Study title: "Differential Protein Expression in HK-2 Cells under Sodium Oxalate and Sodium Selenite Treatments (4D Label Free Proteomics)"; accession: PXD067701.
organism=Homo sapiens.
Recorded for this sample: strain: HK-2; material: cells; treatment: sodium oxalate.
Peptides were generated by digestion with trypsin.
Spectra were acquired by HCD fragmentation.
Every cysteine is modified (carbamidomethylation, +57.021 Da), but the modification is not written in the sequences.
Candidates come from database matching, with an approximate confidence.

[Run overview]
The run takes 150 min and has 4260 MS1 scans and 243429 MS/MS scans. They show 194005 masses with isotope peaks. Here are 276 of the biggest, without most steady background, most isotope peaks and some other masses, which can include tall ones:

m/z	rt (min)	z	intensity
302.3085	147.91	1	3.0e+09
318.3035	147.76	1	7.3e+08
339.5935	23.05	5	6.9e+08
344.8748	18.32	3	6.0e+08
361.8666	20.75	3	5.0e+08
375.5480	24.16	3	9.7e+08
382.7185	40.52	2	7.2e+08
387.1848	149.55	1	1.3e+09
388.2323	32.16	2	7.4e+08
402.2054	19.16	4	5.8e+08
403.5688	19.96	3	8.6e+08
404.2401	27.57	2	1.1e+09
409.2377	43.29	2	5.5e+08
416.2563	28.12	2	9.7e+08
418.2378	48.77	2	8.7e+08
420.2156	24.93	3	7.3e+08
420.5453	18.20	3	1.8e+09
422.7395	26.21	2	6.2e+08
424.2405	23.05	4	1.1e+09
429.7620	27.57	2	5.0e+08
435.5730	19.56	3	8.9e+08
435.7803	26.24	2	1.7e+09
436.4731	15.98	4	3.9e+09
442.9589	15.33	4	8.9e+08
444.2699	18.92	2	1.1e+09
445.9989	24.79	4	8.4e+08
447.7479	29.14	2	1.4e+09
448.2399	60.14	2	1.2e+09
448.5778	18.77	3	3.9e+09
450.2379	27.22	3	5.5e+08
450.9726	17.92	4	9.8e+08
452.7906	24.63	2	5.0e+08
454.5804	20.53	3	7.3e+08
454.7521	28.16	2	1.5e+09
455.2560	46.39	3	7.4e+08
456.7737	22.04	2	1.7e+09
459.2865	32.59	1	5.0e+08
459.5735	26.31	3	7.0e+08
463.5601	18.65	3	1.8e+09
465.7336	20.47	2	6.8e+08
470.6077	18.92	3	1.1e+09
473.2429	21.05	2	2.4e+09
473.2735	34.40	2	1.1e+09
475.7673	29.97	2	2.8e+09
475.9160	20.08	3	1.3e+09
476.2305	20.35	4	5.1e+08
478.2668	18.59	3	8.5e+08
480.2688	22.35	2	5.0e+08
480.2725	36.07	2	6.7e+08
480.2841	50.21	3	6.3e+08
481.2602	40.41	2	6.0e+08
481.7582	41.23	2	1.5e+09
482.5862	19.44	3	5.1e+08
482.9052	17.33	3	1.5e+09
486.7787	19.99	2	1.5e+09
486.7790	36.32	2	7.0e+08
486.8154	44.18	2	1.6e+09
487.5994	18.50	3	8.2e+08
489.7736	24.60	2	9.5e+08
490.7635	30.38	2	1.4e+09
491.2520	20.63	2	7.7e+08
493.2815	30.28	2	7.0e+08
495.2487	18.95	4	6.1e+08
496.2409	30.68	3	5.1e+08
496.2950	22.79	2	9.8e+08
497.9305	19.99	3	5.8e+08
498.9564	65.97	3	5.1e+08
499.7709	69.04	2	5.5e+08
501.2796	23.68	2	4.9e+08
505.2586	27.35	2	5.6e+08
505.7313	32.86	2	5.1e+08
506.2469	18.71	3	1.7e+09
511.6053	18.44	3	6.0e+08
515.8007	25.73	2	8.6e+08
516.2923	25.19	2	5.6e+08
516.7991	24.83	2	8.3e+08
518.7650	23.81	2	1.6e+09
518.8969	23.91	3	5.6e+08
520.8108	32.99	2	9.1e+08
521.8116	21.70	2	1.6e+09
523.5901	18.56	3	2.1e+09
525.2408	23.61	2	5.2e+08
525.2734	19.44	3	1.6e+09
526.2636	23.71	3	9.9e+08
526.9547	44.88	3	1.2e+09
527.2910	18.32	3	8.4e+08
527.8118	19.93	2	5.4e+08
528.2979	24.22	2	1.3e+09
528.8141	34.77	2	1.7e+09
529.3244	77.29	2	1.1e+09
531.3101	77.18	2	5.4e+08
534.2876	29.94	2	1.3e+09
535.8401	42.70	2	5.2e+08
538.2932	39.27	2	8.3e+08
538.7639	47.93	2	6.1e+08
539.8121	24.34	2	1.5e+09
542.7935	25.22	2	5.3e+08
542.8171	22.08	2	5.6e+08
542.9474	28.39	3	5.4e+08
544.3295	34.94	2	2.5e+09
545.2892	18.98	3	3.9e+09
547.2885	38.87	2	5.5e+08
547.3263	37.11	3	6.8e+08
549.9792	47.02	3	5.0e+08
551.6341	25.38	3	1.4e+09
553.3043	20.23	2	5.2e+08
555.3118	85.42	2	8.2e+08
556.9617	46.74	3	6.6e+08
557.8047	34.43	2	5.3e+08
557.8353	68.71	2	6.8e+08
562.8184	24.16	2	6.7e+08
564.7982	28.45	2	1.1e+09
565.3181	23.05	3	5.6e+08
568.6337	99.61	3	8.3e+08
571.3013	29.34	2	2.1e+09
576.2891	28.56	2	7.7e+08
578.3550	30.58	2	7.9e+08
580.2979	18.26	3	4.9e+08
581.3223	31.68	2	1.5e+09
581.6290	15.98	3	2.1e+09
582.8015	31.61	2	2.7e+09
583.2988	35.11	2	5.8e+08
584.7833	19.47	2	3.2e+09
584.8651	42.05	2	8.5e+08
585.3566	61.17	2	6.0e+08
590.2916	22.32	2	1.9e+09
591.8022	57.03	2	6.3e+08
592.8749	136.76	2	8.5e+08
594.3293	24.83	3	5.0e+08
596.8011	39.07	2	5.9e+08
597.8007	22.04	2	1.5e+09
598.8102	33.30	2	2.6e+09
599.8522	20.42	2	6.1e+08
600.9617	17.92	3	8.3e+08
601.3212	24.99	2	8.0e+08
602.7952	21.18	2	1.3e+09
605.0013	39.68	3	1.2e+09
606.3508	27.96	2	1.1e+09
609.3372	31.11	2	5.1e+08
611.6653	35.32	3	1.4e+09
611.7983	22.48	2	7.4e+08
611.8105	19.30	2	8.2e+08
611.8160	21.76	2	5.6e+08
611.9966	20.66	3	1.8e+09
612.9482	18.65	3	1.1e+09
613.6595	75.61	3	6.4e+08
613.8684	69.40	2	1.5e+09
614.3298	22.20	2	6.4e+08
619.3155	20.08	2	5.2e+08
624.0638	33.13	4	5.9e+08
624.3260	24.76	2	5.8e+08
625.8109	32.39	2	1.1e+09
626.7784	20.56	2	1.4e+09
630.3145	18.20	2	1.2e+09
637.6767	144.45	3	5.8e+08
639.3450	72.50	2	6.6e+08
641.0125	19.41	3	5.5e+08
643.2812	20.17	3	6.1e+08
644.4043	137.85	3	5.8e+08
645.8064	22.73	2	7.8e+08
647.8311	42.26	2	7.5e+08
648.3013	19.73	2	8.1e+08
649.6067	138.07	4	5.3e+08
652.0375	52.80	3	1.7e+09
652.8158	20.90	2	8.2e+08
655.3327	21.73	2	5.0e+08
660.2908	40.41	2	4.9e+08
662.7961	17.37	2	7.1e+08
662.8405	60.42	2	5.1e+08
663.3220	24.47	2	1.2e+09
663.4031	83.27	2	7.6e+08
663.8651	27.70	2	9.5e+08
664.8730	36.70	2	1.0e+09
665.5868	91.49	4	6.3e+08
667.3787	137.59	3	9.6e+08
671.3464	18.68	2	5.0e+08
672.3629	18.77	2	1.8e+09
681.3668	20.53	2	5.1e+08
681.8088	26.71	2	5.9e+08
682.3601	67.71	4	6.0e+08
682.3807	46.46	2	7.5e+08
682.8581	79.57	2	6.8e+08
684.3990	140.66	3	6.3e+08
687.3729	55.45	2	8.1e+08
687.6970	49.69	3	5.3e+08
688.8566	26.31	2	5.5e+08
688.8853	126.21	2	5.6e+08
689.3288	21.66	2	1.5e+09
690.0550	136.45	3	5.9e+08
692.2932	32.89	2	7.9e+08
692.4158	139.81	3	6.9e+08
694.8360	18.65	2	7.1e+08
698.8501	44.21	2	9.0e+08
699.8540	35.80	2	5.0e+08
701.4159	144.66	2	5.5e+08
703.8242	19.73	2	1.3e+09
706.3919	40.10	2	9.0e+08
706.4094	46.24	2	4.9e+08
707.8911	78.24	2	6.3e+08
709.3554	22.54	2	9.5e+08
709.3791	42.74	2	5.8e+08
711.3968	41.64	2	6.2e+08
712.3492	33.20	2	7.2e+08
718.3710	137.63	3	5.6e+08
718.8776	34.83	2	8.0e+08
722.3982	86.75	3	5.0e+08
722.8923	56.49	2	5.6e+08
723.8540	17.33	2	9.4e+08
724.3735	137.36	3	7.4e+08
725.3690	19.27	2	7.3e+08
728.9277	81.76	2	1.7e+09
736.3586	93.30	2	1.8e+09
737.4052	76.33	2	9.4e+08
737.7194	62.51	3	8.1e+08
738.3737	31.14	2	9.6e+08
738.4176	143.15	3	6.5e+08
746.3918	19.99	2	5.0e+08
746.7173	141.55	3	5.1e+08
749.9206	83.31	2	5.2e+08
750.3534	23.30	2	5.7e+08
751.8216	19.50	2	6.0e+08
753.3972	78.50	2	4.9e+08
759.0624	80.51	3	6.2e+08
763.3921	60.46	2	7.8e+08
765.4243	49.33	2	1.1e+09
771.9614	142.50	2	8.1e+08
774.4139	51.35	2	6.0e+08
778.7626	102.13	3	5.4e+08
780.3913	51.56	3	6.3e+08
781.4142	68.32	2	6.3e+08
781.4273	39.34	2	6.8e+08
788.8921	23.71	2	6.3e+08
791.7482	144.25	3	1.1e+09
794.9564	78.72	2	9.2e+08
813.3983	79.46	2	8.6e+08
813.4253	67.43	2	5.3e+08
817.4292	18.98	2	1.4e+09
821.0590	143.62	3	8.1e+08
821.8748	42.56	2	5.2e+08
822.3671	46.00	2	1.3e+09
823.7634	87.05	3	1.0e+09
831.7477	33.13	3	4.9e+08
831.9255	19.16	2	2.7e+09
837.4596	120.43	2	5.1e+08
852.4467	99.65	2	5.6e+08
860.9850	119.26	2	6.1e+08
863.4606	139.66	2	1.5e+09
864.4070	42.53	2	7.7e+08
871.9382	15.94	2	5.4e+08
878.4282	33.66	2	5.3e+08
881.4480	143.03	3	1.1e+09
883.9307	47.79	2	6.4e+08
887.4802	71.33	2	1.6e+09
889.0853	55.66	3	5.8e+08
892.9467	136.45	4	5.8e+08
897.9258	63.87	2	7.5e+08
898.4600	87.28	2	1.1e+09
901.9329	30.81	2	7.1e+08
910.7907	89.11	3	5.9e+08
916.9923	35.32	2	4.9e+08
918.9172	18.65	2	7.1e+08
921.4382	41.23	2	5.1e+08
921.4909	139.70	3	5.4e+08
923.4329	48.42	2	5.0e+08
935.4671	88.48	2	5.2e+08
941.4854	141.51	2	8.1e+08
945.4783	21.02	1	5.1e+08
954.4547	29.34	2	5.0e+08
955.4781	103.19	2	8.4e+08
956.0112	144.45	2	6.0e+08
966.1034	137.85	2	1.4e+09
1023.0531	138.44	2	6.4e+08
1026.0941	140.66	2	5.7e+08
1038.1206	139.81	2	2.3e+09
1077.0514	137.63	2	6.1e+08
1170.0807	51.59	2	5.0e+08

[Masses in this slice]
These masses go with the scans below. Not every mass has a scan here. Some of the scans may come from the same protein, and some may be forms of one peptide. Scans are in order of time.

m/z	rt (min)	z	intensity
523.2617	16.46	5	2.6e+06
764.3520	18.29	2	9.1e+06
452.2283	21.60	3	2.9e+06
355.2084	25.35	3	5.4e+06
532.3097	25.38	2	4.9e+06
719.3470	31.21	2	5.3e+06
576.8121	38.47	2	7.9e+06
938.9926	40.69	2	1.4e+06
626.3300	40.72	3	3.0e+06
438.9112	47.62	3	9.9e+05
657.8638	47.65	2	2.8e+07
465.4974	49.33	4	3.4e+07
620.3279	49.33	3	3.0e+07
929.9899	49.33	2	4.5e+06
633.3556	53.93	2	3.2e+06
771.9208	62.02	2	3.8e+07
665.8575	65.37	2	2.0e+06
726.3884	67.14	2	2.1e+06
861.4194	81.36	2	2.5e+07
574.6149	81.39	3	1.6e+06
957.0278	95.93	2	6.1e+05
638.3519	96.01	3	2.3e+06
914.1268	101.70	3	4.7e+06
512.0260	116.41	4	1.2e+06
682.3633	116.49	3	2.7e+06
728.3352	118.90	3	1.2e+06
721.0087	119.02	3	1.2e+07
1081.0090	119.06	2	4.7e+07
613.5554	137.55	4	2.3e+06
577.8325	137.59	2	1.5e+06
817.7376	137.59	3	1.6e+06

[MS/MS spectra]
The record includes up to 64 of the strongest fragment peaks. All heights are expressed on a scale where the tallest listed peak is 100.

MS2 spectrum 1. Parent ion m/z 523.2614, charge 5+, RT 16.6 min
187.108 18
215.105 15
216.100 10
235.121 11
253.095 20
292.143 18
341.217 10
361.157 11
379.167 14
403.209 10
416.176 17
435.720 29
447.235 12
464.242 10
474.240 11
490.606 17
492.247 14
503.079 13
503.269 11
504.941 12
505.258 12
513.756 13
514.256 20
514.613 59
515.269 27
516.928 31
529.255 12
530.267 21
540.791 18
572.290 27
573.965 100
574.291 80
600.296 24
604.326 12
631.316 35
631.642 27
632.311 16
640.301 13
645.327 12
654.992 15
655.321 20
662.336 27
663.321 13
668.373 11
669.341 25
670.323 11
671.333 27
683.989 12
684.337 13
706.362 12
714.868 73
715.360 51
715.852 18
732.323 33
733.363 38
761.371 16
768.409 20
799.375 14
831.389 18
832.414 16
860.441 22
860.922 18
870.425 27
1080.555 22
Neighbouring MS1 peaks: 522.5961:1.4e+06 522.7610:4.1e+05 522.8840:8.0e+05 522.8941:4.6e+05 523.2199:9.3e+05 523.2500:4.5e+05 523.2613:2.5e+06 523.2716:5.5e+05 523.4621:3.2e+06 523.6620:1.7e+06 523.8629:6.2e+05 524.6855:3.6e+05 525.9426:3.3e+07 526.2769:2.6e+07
Annotated peaks:
- 447.235: y4
- 662.336: y6
- 733.363: y7
- 870.425: y8
- 435.720: y8++
- 1080.555: y10
- 540.791: y10++
- 714.868: y13++
- 860.441: y16++
- 573.965: y16+++
- 631.316: y18+++
- 654.992: y19+++
- 683.989: y20+++
- 379.167: b4
- 492.247: b5
- 715.360: y7-H2O
- 600.296: y11-H2O++
- 706.362: y13-NH3++
- 361.157: b4-H2O
- 474.240: b5-H2O
- 632.311: b7-H2O
- 216.100: int GSA
- 292.143: int PGH
- 640.301: int PGHPNH
- 655.321: y19+++ M+1
Putative IDs:
1. YGSALASAGDPGHPNHPLHASQNSAR - 0.90
Source protein: E3 ubiquitin-protein ligase UBR5 (UBR5, O95071)

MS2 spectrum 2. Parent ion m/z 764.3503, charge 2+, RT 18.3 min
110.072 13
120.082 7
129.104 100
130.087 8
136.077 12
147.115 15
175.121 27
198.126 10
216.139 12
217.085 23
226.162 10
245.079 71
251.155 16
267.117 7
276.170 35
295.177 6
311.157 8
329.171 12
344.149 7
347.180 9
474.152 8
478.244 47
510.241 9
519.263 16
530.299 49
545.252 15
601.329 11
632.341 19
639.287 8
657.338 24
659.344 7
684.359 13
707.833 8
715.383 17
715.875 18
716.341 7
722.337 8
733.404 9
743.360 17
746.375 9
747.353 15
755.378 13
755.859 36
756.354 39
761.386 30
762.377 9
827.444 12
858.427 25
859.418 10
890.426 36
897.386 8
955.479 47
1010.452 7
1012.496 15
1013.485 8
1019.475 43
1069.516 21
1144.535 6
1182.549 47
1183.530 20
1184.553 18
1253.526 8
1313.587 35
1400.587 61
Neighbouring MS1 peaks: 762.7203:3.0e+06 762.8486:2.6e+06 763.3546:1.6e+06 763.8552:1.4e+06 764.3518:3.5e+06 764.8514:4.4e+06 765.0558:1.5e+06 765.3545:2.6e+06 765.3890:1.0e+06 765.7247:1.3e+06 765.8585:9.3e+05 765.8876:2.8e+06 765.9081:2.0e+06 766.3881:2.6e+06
Annotated peaks:
- 147.115: y1
- 530.299: y6
- 601.329: y7
- 858.427: y9
- 955.479: y10
- 478.244: y10++
- 1012.496: y11
- 1069.516: y12
- 1184.553: y13
- 245.079: b2
- 344.149: b3
- 129.104: y1-H2O
- 130.087: y1-NH3
- 743.360: y8-H2O
- 217.085: a2
Putative IDs:
1. DEVDGGPPCAPGGTAK - 0.99
Source protein: Cell cycle control protein 50A (TMEM30A, Q9NV96)

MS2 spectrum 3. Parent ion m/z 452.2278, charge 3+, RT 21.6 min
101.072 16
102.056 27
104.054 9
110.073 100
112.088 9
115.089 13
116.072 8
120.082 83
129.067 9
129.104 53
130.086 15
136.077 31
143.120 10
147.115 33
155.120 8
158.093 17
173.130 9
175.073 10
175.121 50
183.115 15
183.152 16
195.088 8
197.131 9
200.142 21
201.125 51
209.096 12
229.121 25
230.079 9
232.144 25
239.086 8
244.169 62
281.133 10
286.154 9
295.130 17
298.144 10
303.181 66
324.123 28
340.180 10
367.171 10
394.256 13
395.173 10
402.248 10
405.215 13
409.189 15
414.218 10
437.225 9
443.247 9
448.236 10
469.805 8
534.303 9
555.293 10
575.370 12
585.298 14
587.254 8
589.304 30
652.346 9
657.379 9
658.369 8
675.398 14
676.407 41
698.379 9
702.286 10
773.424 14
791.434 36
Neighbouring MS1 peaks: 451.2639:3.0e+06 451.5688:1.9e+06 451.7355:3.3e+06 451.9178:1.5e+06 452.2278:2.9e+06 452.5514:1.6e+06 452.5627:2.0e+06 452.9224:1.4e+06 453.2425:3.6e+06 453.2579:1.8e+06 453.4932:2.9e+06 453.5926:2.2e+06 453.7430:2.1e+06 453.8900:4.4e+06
Annotated peaks:
- 175.121: y1
- 448.236: y3
- 585.298: y4
- 698.379: y5
- 414.218: y6++
- 230.079: b2
- 158.093: y1-NH3
- 405.215: y6-H2O++
- 101.072: imm(Q)
- 102.056: imm(E)
- 110.073: imm(H)
- 112.088: imm(R-NH3)
Putative IDs:
1. DNQGIELHCIR - 0.85
Source protein: WD repeat-containing protein 46 (WDR46, O15213)

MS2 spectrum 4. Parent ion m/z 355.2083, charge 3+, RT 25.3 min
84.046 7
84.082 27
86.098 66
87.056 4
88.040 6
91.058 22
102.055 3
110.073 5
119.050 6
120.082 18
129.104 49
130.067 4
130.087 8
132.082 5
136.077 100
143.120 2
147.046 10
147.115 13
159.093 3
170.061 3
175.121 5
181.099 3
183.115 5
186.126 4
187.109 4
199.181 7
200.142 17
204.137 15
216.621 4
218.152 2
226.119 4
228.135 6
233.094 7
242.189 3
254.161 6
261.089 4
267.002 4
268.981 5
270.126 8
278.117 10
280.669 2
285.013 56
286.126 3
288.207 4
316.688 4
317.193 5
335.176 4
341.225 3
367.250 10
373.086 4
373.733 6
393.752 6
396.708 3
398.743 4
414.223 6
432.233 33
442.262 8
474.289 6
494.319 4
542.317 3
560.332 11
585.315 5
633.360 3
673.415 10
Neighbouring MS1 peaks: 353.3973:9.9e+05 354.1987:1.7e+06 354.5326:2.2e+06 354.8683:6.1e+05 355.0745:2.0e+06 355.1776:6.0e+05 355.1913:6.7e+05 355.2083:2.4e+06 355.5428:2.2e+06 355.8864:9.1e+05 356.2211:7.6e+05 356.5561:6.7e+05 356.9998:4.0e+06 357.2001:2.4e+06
Annotated peaks:
- 147.115: y1
- 204.137: y2
- 335.176: y3
- 432.233: y4
- 216.621: y4++
- 560.332: y5
- 280.669: y5++
- 673.415: y6
- 393.752: y7++
- 278.117: b2
- 316.688: b5++
- 129.104: y1-H2O
- 130.087: y1-NH3
- 186.126: y2-H2O
- 187.109: y2-NH3
- 414.223: y4-H2O
- 442.262: y8-NH3++
- 261.089: b2-NH3
- 200.142: int NL-CO
- 228.135: int NL
- 242.189: int LK
- 286.126: int PMG
- 341.225: int NLL
- 84.082: imm(K-NH3)
- 86.098: imm(L/I)
- 87.056: imm(N)
- 136.077: imm(Y)
Putative IDs:
1. YNLLKPMGK - 0.99
Source protein: Synaptic vesicle membrane protein VAT-1 homolog (VAT1, Q99536)

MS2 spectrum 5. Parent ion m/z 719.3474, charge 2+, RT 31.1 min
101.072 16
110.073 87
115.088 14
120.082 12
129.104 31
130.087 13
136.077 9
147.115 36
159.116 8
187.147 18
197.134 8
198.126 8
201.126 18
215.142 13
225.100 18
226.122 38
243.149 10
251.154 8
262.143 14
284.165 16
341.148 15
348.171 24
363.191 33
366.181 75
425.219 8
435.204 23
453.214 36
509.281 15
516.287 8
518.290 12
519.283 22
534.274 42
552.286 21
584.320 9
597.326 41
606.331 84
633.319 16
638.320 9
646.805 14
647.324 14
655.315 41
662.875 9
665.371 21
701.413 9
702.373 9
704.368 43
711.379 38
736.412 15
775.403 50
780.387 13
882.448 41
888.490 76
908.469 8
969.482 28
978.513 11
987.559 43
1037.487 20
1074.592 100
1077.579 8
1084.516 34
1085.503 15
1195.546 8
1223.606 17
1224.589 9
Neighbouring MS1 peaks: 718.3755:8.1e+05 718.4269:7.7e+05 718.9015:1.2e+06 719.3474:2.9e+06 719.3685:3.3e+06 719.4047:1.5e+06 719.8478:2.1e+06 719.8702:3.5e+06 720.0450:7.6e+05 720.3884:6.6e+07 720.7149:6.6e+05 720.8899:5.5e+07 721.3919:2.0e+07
Annotated peaks:
- 147.115: y1
- 509.281: y5
- 638.320: y6
- 882.448: y8
- 969.482: y9
- 1084.516: y10
- 655.315: y12++
- 226.122: b3
- 129.104: y1-H2O
- 130.087: y1-NH3
- 1195.546: y11-NH3
- 646.805: y12-NH3++
- 101.072: a2
- 198.126: a3
- 120.082: imm(F)
Putative IDs:
1. AGPQDSPFEGGTFK - 0.99
Source protein: Ubiquitin-conjugating enzyme E2 N (UBE2N, P61088)

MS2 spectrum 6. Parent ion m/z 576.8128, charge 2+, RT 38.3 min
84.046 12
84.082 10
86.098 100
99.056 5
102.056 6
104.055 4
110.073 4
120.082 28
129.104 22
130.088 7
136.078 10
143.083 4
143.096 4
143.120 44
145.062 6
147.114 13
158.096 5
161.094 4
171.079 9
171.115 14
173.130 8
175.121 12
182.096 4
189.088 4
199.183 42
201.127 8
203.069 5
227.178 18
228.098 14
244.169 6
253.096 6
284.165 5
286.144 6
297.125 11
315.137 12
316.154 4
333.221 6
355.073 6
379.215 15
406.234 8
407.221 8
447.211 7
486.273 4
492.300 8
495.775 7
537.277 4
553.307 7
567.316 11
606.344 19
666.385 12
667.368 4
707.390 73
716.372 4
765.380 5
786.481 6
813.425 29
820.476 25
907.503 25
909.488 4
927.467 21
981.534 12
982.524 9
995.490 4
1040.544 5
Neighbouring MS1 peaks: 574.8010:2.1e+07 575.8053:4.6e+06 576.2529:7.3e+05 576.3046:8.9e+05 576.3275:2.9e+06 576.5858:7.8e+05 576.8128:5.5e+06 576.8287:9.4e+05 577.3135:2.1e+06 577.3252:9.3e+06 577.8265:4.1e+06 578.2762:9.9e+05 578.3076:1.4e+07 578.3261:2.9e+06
Annotated peaks:
- 175.121: y1
- 379.215: y3
- 492.300: y4
- 606.344: y5
- 707.390: y6
- 820.476: y7
- 907.503: y8
- 145.062: b2
- 158.096: y1-NH3
- 495.775: y9-H2O++
- 228.098: b3-H2O
- 315.137: b4-H2O
- 813.425: b9-H2O
- 143.120: int LG-CO
- 161.094: int ST-CO
- 171.079: int ST-H2O
- 171.115: int LG
- 173.130: int SI-CO
- 189.088: int ST
- 201.127: int SI
- 86.098: imm(L/I)
- 120.082: imm(F)
Putative IDs:
1. GSTSITNLGFR - 0.99
Source protein: Protein FAM3C (FAM3C, Q92520)

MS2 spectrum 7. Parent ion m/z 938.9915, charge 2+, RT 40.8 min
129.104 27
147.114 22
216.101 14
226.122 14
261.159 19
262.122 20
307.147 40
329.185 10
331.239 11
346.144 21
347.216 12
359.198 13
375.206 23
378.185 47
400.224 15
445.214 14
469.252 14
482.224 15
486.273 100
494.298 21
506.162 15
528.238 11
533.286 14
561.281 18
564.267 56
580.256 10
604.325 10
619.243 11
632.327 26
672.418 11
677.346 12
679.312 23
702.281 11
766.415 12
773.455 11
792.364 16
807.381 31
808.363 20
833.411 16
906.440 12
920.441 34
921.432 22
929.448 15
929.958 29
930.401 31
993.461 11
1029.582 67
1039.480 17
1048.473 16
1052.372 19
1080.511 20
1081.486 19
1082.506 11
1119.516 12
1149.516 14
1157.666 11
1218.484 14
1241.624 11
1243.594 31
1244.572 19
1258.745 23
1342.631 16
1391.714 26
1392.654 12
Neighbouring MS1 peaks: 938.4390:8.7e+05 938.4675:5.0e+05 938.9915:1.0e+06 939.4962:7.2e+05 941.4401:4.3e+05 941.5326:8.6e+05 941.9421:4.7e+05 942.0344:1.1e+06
Annotated peaks:
- 147.114: y1
- 261.159: y2
- 486.273: y4
- 1029.582: y9
- 1157.666: y10
- 1258.745: y11
- 766.415: y13++
- 506.162: b4
- 619.243: b5
- 1391.714: b12
- 129.104: y1-H2O
- 469.252: y4-NH3
- 702.281: b6-H2O
- 929.958: prec-H2O++
Putative IDs:
1. ESECITKPVSFLPQNK - 0.99
Source protein: Small subunit processome component 20 homolog (UTP20, O75691)

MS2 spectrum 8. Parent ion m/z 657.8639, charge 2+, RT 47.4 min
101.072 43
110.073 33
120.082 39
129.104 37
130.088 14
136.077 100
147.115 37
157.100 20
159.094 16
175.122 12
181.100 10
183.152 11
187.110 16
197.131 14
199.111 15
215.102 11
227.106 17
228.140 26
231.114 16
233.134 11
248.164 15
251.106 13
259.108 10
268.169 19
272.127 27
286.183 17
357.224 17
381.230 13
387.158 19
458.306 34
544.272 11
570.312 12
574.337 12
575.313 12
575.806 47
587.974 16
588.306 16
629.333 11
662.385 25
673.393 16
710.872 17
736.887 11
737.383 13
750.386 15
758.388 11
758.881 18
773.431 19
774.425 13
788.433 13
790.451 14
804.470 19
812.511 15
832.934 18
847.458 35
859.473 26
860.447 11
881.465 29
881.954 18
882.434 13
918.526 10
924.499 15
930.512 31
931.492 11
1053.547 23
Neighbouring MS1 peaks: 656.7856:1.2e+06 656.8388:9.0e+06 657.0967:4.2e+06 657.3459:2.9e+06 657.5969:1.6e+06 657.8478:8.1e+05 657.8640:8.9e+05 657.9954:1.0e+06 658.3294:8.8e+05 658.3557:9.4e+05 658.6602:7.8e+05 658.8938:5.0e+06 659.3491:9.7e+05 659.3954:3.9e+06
Annotated peaks:
- 175.122: y1
- 574.337: y5
- 788.433: y7
- 859.473: y8
- 930.512: y9
- 215.102: b2
- 272.127: b3
- 187.110: a2
- 101.072: imm(Q)
Putative IDs:
1. DVGLAADVGTLQR - 0.90
Source protein: Delta(3,5)-Delta(2,4)-dienoyl-CoA isomerase, mitochondrial (ECH1, Q13011)

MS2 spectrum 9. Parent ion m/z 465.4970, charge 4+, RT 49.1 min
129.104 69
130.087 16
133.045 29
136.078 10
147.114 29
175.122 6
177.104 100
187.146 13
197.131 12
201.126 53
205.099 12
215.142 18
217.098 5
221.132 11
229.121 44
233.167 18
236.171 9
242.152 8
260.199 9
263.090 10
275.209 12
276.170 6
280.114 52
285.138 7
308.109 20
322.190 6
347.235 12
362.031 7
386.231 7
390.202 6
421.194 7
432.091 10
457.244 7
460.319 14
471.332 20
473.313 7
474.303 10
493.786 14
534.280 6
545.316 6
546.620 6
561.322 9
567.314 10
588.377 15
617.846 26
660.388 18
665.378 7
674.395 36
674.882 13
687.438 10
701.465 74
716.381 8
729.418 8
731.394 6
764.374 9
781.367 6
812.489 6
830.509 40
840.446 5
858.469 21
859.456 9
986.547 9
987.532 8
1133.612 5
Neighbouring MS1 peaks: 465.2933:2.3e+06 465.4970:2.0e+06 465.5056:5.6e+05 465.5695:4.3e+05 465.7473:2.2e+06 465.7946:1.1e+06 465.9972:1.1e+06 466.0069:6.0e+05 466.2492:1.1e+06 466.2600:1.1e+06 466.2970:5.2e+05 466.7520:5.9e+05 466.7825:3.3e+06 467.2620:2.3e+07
Annotated peaks:
- 147.114: y1
- 275.209: y2
- 471.332: y4
- 236.171: y4++
- 729.418: y6
- 858.469: y7
- 986.547: y8
- 493.786: y8++
- 1133.612: y9
- 567.314: y9++
- 617.846: y10++
- 674.395: y11++
- 205.099: b2
- 129.104: y1-H2O
- 130.087: y1-NH3
- 840.446: y7-H2O
- 665.378: y11-H2O++
- 177.104: a2
- 421.194: int CFI
- 133.045: imm(C(cam))
Putative IDs:
1. GFCFITFKEEEPVKK - 0.99
Source protein: Heterogeneous nuclear ribonucleoprotein D0 (HNRNPD, Q14103)

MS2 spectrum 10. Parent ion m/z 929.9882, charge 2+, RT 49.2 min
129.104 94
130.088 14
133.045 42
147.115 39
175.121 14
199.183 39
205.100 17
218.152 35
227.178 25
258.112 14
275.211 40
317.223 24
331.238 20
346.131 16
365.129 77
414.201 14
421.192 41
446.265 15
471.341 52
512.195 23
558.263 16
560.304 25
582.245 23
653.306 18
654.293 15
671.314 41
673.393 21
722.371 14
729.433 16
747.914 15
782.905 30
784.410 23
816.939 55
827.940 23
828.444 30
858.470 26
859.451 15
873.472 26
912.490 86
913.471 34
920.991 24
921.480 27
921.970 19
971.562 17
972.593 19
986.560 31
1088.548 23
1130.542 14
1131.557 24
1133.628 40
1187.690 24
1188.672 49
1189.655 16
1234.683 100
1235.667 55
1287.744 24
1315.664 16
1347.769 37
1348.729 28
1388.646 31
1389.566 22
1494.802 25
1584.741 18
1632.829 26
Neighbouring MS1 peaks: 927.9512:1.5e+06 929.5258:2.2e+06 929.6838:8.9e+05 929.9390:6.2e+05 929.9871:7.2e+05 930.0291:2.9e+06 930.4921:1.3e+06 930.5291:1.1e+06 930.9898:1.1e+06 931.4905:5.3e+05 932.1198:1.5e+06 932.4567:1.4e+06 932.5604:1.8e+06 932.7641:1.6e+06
Same neutral mass as scan 9, in a different charge state and at about the same time. Recurring here: scan 9's b2, y1, y2, y4, y6, y7, y8 and y9.
Annotated peaks:
- 147.115: y1
- 275.211: y2
- 471.341: y4
- 729.433: y6
- 858.470: y7
- 986.560: y8
- 1133.628: y9
- 1234.683: y10
- 1347.769: y11
- 1494.802: y12
- 747.914: y12++
- 827.940: y13++
- 205.100: b2
- 365.129: b3
- 512.195: b4
- 1130.542: b9
- 1388.646: b11
- 1584.741: b13
- 129.104: y1-H2O
- 130.088: y1-NH3
- 920.991: prec-H2O++
- 921.480: prec-NH3++
- 421.192: int CFI
- 133.045: imm(C(cam))
- 828.444: y13++ M+1
Putative IDs:
1. GFCFITFKEEEPVKK - 0.99
Source protein: Heterogeneous nuclear ribonucleoprotein D0 (HNRNPD, Q14103)

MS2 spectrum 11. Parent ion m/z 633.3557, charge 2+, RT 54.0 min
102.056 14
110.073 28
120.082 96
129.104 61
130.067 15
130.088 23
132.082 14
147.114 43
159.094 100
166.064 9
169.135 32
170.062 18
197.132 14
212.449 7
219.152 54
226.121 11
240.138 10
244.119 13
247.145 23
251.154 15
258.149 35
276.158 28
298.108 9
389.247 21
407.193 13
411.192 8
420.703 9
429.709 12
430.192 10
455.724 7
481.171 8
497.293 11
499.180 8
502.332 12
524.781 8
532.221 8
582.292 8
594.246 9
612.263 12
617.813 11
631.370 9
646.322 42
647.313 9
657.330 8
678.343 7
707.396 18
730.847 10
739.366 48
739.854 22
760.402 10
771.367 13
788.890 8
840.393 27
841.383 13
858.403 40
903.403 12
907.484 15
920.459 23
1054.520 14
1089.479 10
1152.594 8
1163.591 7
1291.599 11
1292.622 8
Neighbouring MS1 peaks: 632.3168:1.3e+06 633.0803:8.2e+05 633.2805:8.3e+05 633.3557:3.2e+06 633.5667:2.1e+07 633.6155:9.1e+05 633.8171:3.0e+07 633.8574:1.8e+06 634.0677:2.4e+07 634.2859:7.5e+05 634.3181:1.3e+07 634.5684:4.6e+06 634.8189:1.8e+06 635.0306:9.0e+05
Annotated peaks:
- 707.396: y6
- 907.484: y8
- 1152.594: y11
- 258.149: b3
- 240.138: b3-H2O
- 120.082: imm(F)
Putative IDs:
1. LGSTSITNLGFR - 0.35
Source protein: Protein FAM3C (FAM3C, Q92520), if the peptide is right

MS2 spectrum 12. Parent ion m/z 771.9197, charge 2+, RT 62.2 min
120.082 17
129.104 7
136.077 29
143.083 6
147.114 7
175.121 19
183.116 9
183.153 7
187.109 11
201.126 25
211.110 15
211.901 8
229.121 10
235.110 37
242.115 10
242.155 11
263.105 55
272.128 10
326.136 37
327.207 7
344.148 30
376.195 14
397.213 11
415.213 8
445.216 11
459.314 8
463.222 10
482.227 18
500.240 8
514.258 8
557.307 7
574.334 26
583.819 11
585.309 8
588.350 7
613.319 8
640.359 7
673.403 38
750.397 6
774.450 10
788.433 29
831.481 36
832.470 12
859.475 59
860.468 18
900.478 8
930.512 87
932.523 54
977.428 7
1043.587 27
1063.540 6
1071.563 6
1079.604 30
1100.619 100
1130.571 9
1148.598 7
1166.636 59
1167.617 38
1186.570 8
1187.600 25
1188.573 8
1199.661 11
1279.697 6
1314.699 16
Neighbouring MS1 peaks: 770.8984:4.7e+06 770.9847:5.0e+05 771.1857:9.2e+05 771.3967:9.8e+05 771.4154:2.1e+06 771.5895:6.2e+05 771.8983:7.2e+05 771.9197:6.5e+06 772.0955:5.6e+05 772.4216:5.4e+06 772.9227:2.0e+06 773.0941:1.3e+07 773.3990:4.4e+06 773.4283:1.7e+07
Compared with scan 8, the neutral mass is about 228.11 Da heavier. The peaks in common include that scan's y1, y5, y7, y8 and y9. Shifted by that mass: scan 8's b3 to 500.240 (b5 here).
Annotated peaks:
- 175.121: y1
- 574.334: y5
- 673.403: y6
- 788.433: y7
- 859.475: y8
- 930.512: y9
- 1043.587: y10
- 1100.619: y11
- 1199.661: y12
- 1314.699: y13
- 229.121: b2
- 344.148: b3
- 500.240: b5
- 613.319: b6
- 557.307: y5-NH3
- 211.110: b2-H2O
- 326.136: b3-H2O
- 482.227: b5-H2O
- 201.126: a2
- 143.083: int AA
- 272.128: int DVG
Putative IDs:
1. EVDVGLAADVGTLQR - 0.99
Source protein: Delta(3,5)-Delta(2,4)-dienoyl-CoA isomerase, mitochondrial (ECH1, Q13011)

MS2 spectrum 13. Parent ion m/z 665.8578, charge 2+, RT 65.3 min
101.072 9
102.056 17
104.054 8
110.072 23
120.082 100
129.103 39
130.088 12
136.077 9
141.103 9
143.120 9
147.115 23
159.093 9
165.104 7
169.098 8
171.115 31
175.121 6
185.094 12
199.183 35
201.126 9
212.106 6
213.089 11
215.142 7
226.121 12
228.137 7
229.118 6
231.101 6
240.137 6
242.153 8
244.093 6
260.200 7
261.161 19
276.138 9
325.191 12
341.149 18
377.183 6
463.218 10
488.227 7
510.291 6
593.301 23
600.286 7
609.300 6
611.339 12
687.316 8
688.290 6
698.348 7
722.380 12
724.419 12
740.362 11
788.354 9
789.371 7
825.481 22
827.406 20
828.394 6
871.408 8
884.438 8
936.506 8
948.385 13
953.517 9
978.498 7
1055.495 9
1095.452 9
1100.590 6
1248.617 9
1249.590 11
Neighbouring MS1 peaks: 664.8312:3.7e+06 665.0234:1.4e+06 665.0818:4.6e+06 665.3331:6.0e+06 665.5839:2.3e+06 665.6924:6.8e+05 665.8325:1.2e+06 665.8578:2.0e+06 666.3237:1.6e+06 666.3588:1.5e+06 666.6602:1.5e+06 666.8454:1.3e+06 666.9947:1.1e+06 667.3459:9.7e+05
Annotated peaks:
- 147.115: y1
- 260.200: y2
- 510.291: y4
- 611.339: y5
- 724.419: y6
- 825.481: y7
- 953.517: y8
- 1100.590: y9
- 231.101: b2
- 129.103: y1-H2O
- 130.088: y1-NH3
- 936.506: y8-NH3
- 213.089: b2-H2O
- 102.056: a1
- 377.183: int TFQ
- 101.072: imm(Q)
- 120.082: imm(F)
- 136.077: imm(Y)
Putative IDs:
1. ETFQTITSYIK - 0.99
Source protein: Small subunit processome component 20 homolog (UTP20, O75691)

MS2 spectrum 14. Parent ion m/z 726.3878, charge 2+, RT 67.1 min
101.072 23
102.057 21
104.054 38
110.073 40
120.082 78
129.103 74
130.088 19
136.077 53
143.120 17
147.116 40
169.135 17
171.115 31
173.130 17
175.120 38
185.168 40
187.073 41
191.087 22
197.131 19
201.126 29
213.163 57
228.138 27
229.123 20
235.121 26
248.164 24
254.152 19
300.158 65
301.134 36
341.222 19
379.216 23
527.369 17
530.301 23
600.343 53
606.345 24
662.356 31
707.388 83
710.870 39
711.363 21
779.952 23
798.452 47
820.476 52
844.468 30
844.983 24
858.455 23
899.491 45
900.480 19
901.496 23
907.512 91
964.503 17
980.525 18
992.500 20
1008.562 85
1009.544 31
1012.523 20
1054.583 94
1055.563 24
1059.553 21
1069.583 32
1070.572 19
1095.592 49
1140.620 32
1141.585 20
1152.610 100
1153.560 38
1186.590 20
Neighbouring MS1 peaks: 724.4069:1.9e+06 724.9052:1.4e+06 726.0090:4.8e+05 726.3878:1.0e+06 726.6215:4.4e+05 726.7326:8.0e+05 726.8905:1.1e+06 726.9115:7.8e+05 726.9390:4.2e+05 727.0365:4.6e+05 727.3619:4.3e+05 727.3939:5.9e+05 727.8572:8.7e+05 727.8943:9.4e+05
Relative to scan 6, this peptide measures about 299.15 Da heavier. Shared peaks include that scan's y1, y3, y5, y6, y7 and y8.
Annotated peaks:
- 175.120: y1
- 379.216: y3
- 606.345: y5
- 707.388: y6
- 820.476: y7
- 907.512: y8
- 1008.562: y9
- 1095.592: y10
- 1152.610: y11
- 187.073: b2
- 300.158: b3
- 1055.563: b11-H2O
- 120.082: imm(F)
Putative IDs:
1. ADLGSTSITNLGFR - 0.99
Source protein: Protein FAM3C (FAM3C, Q92520)

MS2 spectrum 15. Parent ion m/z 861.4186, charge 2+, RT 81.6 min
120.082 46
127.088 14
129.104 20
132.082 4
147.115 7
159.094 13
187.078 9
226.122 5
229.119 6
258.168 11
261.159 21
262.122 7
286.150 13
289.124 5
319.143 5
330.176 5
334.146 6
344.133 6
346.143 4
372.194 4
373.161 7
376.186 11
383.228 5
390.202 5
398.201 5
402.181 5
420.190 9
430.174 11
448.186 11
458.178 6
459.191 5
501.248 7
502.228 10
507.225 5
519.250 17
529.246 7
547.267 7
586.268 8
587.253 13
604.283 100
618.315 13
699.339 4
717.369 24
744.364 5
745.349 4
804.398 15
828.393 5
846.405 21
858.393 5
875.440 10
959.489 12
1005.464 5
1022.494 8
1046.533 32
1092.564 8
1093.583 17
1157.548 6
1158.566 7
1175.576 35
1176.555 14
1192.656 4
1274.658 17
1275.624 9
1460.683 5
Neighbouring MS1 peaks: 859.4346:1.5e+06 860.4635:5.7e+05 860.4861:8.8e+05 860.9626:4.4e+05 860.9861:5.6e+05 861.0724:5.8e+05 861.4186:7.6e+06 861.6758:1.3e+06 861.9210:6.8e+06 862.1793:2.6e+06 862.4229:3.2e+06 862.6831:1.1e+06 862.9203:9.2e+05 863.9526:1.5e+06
Annotated peaks:
- 147.115: y1
- 261.159: y2
- 376.186: y3
- 507.225: y4
- 604.283: y5
- 717.369: y6
- 846.405: y7
- 959.489: y8
- 1046.533: y9
- 1175.576: y10
- 804.398: y14++
- 262.122: b3
- 319.143: b4
- 448.186: b5
- 1005.464: b10
- 129.104: y1-H2O
- 586.268: y5-H2O
- 587.253: y5-NH3
- 828.393: y7-H2O
- 430.174: b5-H2O
- 529.246: b6-H2O
- 420.190: a5
- 229.119: int EV
- 334.146: int FGE
- 344.133: int PMD
- 458.178: int PMDN
- 120.082: imm(F)
Putative IDs:
1. GGFGEVESIELPMDNK - 0.99
Source protein: Heterogeneous nuclear ribonucleoprotein D0 (HNRNPD, Q14103)

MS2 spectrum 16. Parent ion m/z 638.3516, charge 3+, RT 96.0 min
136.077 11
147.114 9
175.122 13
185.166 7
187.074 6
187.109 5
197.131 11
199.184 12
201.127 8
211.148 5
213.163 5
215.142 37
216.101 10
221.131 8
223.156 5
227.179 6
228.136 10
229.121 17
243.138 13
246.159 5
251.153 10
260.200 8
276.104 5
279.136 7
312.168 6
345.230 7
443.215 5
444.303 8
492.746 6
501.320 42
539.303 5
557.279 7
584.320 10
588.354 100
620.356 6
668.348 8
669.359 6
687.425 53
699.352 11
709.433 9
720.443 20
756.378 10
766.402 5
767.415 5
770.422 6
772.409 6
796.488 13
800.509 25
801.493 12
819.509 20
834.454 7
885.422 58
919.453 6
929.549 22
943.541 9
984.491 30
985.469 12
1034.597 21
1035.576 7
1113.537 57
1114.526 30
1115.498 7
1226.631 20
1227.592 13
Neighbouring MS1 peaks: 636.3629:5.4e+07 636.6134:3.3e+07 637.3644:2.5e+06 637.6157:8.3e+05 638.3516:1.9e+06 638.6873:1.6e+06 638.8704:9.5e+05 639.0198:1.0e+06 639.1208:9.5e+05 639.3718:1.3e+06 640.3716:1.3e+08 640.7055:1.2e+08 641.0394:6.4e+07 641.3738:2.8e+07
Annotated peaks:
- 175.122: y1
- 246.159: y2
- 345.230: y3
- 444.303: y4
- 501.320: y5
- 588.354: y6
- 687.425: y7
- 800.509: y8
- 929.549: y9
- 251.153: b2
- 584.320: b5
- 699.352: b6
- 756.378: b7
- 885.422: b8
- 443.215: b8++
- 984.491: b9
- 492.746: b9++
- 1113.537: b10
- 557.279: b10++
- 1226.631: b11
- 834.454: b16++
- 223.156: a2
- 185.166: int LV-CO
- 187.074: int GE
- 187.109: int VS
- 201.127: int LD-CO
- 213.163: int LV
- 215.142: int EL-CO
- 229.121: int LD
- 243.138: int EL
- 136.077: imm(Y)
Putative IDs:
1. HLGYLDGEVELVSGVVAR - 0.99
Source protein: Synaptic vesicle membrane protein VAT-1 homolog (VAT1, Q99536)

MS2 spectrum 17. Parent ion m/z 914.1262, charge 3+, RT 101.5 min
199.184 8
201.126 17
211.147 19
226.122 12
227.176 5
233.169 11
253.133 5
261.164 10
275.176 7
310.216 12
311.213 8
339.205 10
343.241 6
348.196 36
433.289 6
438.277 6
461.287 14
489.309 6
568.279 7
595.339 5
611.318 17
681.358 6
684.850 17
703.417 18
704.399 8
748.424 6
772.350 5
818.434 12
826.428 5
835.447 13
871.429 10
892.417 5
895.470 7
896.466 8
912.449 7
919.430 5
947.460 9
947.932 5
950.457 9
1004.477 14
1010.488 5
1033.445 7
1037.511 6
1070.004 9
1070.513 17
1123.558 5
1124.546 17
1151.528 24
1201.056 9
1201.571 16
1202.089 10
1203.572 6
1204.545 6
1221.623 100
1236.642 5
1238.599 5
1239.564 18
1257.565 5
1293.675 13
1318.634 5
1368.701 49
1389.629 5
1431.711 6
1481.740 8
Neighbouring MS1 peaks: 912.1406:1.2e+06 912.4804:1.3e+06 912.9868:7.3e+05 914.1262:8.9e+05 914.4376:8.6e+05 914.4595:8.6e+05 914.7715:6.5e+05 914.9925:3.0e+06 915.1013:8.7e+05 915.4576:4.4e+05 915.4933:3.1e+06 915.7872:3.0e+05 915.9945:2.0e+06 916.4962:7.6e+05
Annotated peaks: no assignments
Putative IDs: no peptide assigned

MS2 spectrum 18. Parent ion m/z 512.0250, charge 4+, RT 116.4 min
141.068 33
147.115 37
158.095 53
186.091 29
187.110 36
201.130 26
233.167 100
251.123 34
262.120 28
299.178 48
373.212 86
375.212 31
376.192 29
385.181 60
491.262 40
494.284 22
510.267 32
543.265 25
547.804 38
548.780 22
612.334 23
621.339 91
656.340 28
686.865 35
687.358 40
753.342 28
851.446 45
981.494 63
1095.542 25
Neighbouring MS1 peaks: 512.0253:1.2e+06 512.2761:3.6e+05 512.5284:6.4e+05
Annotated peaks:
- 147.115: y1
- 373.212: y3
- 187.110: y3++
- 510.267: y4
- 491.262: y8++
- 547.804: y9++
- 621.339: y10++
- 686.865: y11++
- 186.091: b2
- 299.178: b3
- 612.334: y10-H2O++
- 543.265: b5-NH3
- 656.340: b6-NH3
- 158.095: a2
- 262.120: int FN
- 376.192: int FLD
Putative IDs:
1. NALFNLMFLDLDKHPEK - 0.90
Source protein: Small subunit processome component 20 homolog (UTP20, O75691)

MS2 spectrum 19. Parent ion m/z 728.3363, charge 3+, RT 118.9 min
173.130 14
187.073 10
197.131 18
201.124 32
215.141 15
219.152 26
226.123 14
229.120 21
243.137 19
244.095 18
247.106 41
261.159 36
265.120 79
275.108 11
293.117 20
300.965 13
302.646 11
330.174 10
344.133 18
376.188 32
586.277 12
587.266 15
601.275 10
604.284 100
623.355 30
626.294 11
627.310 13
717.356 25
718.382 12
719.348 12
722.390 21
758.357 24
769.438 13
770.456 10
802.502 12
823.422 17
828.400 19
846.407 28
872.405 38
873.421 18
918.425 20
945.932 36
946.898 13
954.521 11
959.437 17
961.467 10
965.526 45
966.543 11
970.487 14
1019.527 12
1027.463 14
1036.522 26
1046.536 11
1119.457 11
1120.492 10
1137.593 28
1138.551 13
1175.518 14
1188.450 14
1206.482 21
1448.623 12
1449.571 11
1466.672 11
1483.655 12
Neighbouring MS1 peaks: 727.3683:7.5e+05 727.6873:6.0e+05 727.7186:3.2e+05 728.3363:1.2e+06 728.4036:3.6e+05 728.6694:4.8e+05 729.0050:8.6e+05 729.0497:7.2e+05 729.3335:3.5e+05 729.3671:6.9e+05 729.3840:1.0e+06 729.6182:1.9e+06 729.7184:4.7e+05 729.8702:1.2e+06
Relative to scan 15, this peptide measures about 461.16 Da heavier. The peaks in common include that scan's y2, y3, y5, y7 and y9.
Annotated peaks:
- 261.159: y2
- 376.188: y3
- 604.284: y5
- 302.646: y5++
- 846.407: y7
- 1046.536: y9
- 872.405: y16++
- 945.932: y17++
- 1027.463: y18++
- 293.117: b2
- 586.277: y5-H2O
- 828.400: y7-H2O
- 275.108: b2-H2O
- 1119.457: b10-H2O
- 1206.482: b11-H2O
- 1448.623: b13-H2O
- 265.120: a2
- 344.133: int PMD
Putative IDs:
1. EYFGGFGEVESIELPMDNK + a sodium ion in place of a proton (+21.982 Da) (site open) - 0.90
Source protein: Heterogeneous nuclear ribonucleoprotein D0 (HNRNPD, Q14103)

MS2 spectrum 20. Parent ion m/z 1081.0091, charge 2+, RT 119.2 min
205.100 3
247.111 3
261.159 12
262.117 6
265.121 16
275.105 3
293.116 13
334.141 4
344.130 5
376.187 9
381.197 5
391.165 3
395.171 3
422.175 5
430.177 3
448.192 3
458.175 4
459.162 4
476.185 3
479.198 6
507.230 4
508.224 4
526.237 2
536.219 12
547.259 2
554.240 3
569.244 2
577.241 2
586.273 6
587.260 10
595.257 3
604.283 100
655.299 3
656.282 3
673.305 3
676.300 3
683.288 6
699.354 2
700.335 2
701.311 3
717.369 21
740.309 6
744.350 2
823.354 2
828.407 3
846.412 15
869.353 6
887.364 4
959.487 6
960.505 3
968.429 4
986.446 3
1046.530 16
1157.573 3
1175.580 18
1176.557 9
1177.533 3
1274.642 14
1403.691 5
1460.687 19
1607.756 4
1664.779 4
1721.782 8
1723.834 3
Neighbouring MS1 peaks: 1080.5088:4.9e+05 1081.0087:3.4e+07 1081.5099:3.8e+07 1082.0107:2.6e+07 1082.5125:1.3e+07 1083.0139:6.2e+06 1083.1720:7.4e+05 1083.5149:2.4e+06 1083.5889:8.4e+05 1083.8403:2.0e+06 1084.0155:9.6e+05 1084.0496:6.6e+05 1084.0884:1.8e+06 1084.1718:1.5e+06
Compared with scan 19, this peptide measures about 21.98 Da lighter. Recurring here: scan 19's b2, y2, y3, y5, y7 and y9.
Annotated peaks:
- 261.159: y2
- 376.187: y3
- 507.230: y4
- 604.283: y5
- 717.369: y6
- 846.412: y7
- 959.487: y8
- 1046.530: y9
- 1175.580: y10
- 1274.642: y11
- 1403.691: y12
- 1664.779: y15
- 293.116: b2
- 701.311: b6
- 887.364: b8
- 986.446: b9
- 586.273: y5-H2O
- 587.260: y5-NH3
- 699.354: y6-H2O
- 700.335: y6-NH3
- 828.407: y7-H2O
- 1157.573: y10-H2O
- 275.105: b2-H2O
- 422.175: b3-H2O
- 479.198: b4-H2O
- 536.219: b5-H2O
- 683.288: b6-H2O
- 740.309: b7-H2O
- 869.353: b8-H2O
- 968.429: b9-H2O
- 265.121: a2
- 673.305: a6
- 205.100: int FG
- 334.141: int FGE
- 344.130: int PMD
- 391.165: int GFGE
- 458.175: int PMDN
Putative IDs:
1. EYFGGFGEVESIELPMDNK - 0.99
Source protein: Heterogeneous nuclear ribonucleoprotein D0 (HNRNPD, Q14103)

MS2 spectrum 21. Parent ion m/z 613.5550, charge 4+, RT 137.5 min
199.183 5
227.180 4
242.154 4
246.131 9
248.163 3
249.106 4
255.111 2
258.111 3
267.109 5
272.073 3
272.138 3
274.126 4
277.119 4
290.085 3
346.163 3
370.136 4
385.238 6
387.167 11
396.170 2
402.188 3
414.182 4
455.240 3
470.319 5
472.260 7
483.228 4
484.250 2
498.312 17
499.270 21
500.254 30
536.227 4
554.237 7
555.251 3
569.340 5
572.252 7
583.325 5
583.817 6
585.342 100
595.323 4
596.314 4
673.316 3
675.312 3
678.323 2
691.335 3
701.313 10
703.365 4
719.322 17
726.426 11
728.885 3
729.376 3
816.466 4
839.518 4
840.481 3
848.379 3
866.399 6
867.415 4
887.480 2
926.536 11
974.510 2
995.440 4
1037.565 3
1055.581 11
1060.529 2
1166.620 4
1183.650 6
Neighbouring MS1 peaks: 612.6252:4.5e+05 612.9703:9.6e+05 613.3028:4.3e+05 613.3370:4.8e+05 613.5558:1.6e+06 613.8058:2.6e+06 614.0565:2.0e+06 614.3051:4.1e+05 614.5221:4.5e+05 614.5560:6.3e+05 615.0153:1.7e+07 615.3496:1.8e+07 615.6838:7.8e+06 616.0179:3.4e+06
Annotated peaks:
- 248.163: y2
- 498.312: y4
- 726.426: y6
- 839.518: y7
- 926.536: y8
- 1055.581: y9
- 1183.650: y10
- 728.885: y12++
- 267.109: b2
- 414.182: b3
- 572.252: b5
- 719.322: b6
- 866.399: b7
- 995.440: b8
- 595.323: y5-H2O
- 596.314: y5-NH3
- 1037.565: y9-H2O
- 1166.620: y10-NH3
- 583.325: y10-H2O++
- 583.817: y10-NH3++
- 249.106: b2-H2O
- 396.170: b3-H2O
- 554.237: b5-H2O
- 701.313: b6-H2O
- 848.379: b7-H2O
- 402.188: int CLQ
Putative IDs:
1. EHFGTFFECLQESLLDLHTK - 0.99
Source protein: Small subunit processome component 20 homolog (UTP20, O75691)

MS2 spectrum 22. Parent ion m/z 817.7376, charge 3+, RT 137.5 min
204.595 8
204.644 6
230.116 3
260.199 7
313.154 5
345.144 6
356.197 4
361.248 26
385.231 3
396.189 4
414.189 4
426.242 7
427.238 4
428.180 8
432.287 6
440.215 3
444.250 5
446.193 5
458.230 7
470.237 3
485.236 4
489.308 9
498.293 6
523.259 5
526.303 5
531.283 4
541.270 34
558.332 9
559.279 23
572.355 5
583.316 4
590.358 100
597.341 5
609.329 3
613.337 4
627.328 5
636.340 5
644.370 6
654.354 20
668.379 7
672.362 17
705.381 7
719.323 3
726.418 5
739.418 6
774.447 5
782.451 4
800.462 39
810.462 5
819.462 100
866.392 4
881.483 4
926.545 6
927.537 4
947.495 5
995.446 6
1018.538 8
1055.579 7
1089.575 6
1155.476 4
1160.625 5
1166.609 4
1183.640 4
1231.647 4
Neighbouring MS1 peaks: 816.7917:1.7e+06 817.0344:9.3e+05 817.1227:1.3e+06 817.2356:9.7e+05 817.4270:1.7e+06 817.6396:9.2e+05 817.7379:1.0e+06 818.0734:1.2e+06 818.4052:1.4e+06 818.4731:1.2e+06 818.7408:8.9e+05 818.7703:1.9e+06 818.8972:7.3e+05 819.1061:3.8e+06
The same neutral mass as scan 21, in a different charge state and at about the same time. The peaks in common include scan 21's b3, b6, b7, b8, y6, y8, y9 and y10.
Annotated peaks:
- 385.231: y3
- 613.337: y5
- 726.418: y6
- 926.545: y8
- 1055.579: y9
- 1183.640: y10
- 414.189: b3
- 719.323: b6
- 866.392: b7
- 995.446: b8
- 1155.476: b9
- 1166.609: y10-NH3
- 583.316: y10-H2O++
Putative IDs:
1. EHFGTFFECLQESLLDLHTK - 0.90
Source protein: Small subunit processome component 20 homolog (UTP20, O75691)

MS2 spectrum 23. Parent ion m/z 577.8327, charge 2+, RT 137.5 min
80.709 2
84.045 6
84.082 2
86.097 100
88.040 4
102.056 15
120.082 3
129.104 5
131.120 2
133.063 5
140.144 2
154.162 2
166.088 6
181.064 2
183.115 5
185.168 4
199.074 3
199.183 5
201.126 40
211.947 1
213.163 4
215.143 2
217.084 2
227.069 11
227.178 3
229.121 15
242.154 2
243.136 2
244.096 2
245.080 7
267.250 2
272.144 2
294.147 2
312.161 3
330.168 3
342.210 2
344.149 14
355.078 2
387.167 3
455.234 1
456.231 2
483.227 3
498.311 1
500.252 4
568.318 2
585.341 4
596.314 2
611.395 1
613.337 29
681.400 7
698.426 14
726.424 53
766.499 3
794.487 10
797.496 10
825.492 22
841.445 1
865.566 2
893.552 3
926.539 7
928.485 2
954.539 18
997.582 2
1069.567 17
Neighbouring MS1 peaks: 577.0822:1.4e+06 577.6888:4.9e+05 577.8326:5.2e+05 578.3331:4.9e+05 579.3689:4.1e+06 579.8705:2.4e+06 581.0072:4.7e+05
Annotated peaks: no assignments
Putative IDs: unassigned

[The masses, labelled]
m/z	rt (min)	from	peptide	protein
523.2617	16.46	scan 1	YGSALASAGDPGHPNHPLHASQNSAR	UBR5
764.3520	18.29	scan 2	DEVDGGPPCAPGGTAK	TMEM30A
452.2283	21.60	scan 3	DNQGIELHCIR	WDR46
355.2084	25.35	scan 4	YNLLKPMGK	VAT1
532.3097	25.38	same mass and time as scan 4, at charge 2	YNLLKPMGK	VAT1
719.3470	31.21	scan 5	AGPQDSPFEGGTFK	UBE2N
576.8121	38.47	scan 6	GSTSITNLGFR	FAM3C
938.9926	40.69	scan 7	ESECITKPVSFLPQNK	UTP20
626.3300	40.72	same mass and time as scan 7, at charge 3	ESECITKPVSFLPQNK	UTP20
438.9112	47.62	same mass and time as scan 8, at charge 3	DVGLAADVGTLQR	ECH1
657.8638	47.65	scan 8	DVGLAADVGTLQR	ECH1
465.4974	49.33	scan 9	GFCFITFKEEEPVKK	HNRNPD
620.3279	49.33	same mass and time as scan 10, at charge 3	GFCFITFKEEEPVKK	HNRNPD
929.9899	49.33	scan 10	GFCFITFKEEEPVKK	HNRNPD
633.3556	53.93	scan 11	LGSTSITNLGFR (only a guess)	FAM3C, if the peptide is right
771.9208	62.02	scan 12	EVDVGLAADVGTLQR	ECH1
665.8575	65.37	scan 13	ETFQTITSYIK	UTP20
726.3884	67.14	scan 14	ADLGSTSITNLGFR	FAM3C
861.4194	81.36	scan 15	GGFGEVESIELPMDNK	HNRNPD
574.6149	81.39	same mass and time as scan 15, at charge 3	GGFGEVESIELPMDNK	HNRNPD
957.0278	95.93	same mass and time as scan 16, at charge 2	HLGYLDGEVELVSGVVAR	VAT1
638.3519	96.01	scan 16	HLGYLDGEVELVSGVVAR	VAT1
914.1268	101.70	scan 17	unassigned	-
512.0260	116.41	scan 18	NALFNLMFLDLDKHPEK	UTP20
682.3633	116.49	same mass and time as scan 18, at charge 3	NALFNLMFLDLDKHPEK	UTP20
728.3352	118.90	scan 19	EYFGGFGEVESIELPMDNK and a sodium ion in place of a proton (+21.982 Da), position not fixed by the fragments	HNRNPD
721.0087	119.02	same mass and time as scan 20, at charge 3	EYFGGFGEVESIELPMDNK	HNRNPD
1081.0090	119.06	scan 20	EYFGGFGEVESIELPMDNK	HNRNPD
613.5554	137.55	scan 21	EHFGTFFECLQESLLDLHTK	UTP20
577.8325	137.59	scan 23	unassigned	-
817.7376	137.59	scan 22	EHFGTFFECLQESLLDLHTK	UTP20

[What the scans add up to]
- Scans 4 and 16: 2 peptides of Synaptic vesicle membrane protein VAT-1 homolog (VAT1, Q99536). These scans cover residues 273-281 and 327-344 of its 393 residues.
- Scans 6 and 14: 2 peptides of Protein FAM3C (FAM3C, Q92520). These scans cover residues 166-179 of its 227 residues. Scan 11 may belong here too.
- Scans 7, 13, 18, 21 and 22: 4 peptides of Small subunit processome component 20 homolog (UTP20, O75691). These scans cover residues 204-220, 287-306, 1451-1461 and 1754-1769 of its 2785 residues.
- Scans 8 and 12: 2 peptides of Delta(3,5)-Delta(2,4)-dienoyl-CoA isomerase, mitochondrial (ECH1, Q13011). These scans cover residues 197-211 of its 328 residues.
- Scans 9, 10, 15, 19 and 20: 3 peptides of Heterogeneous nuclear ribonucleoprotein D0 (HNRNPD, Q14103). These scans cover residues 200-218 and 224-238 of its 355 residues.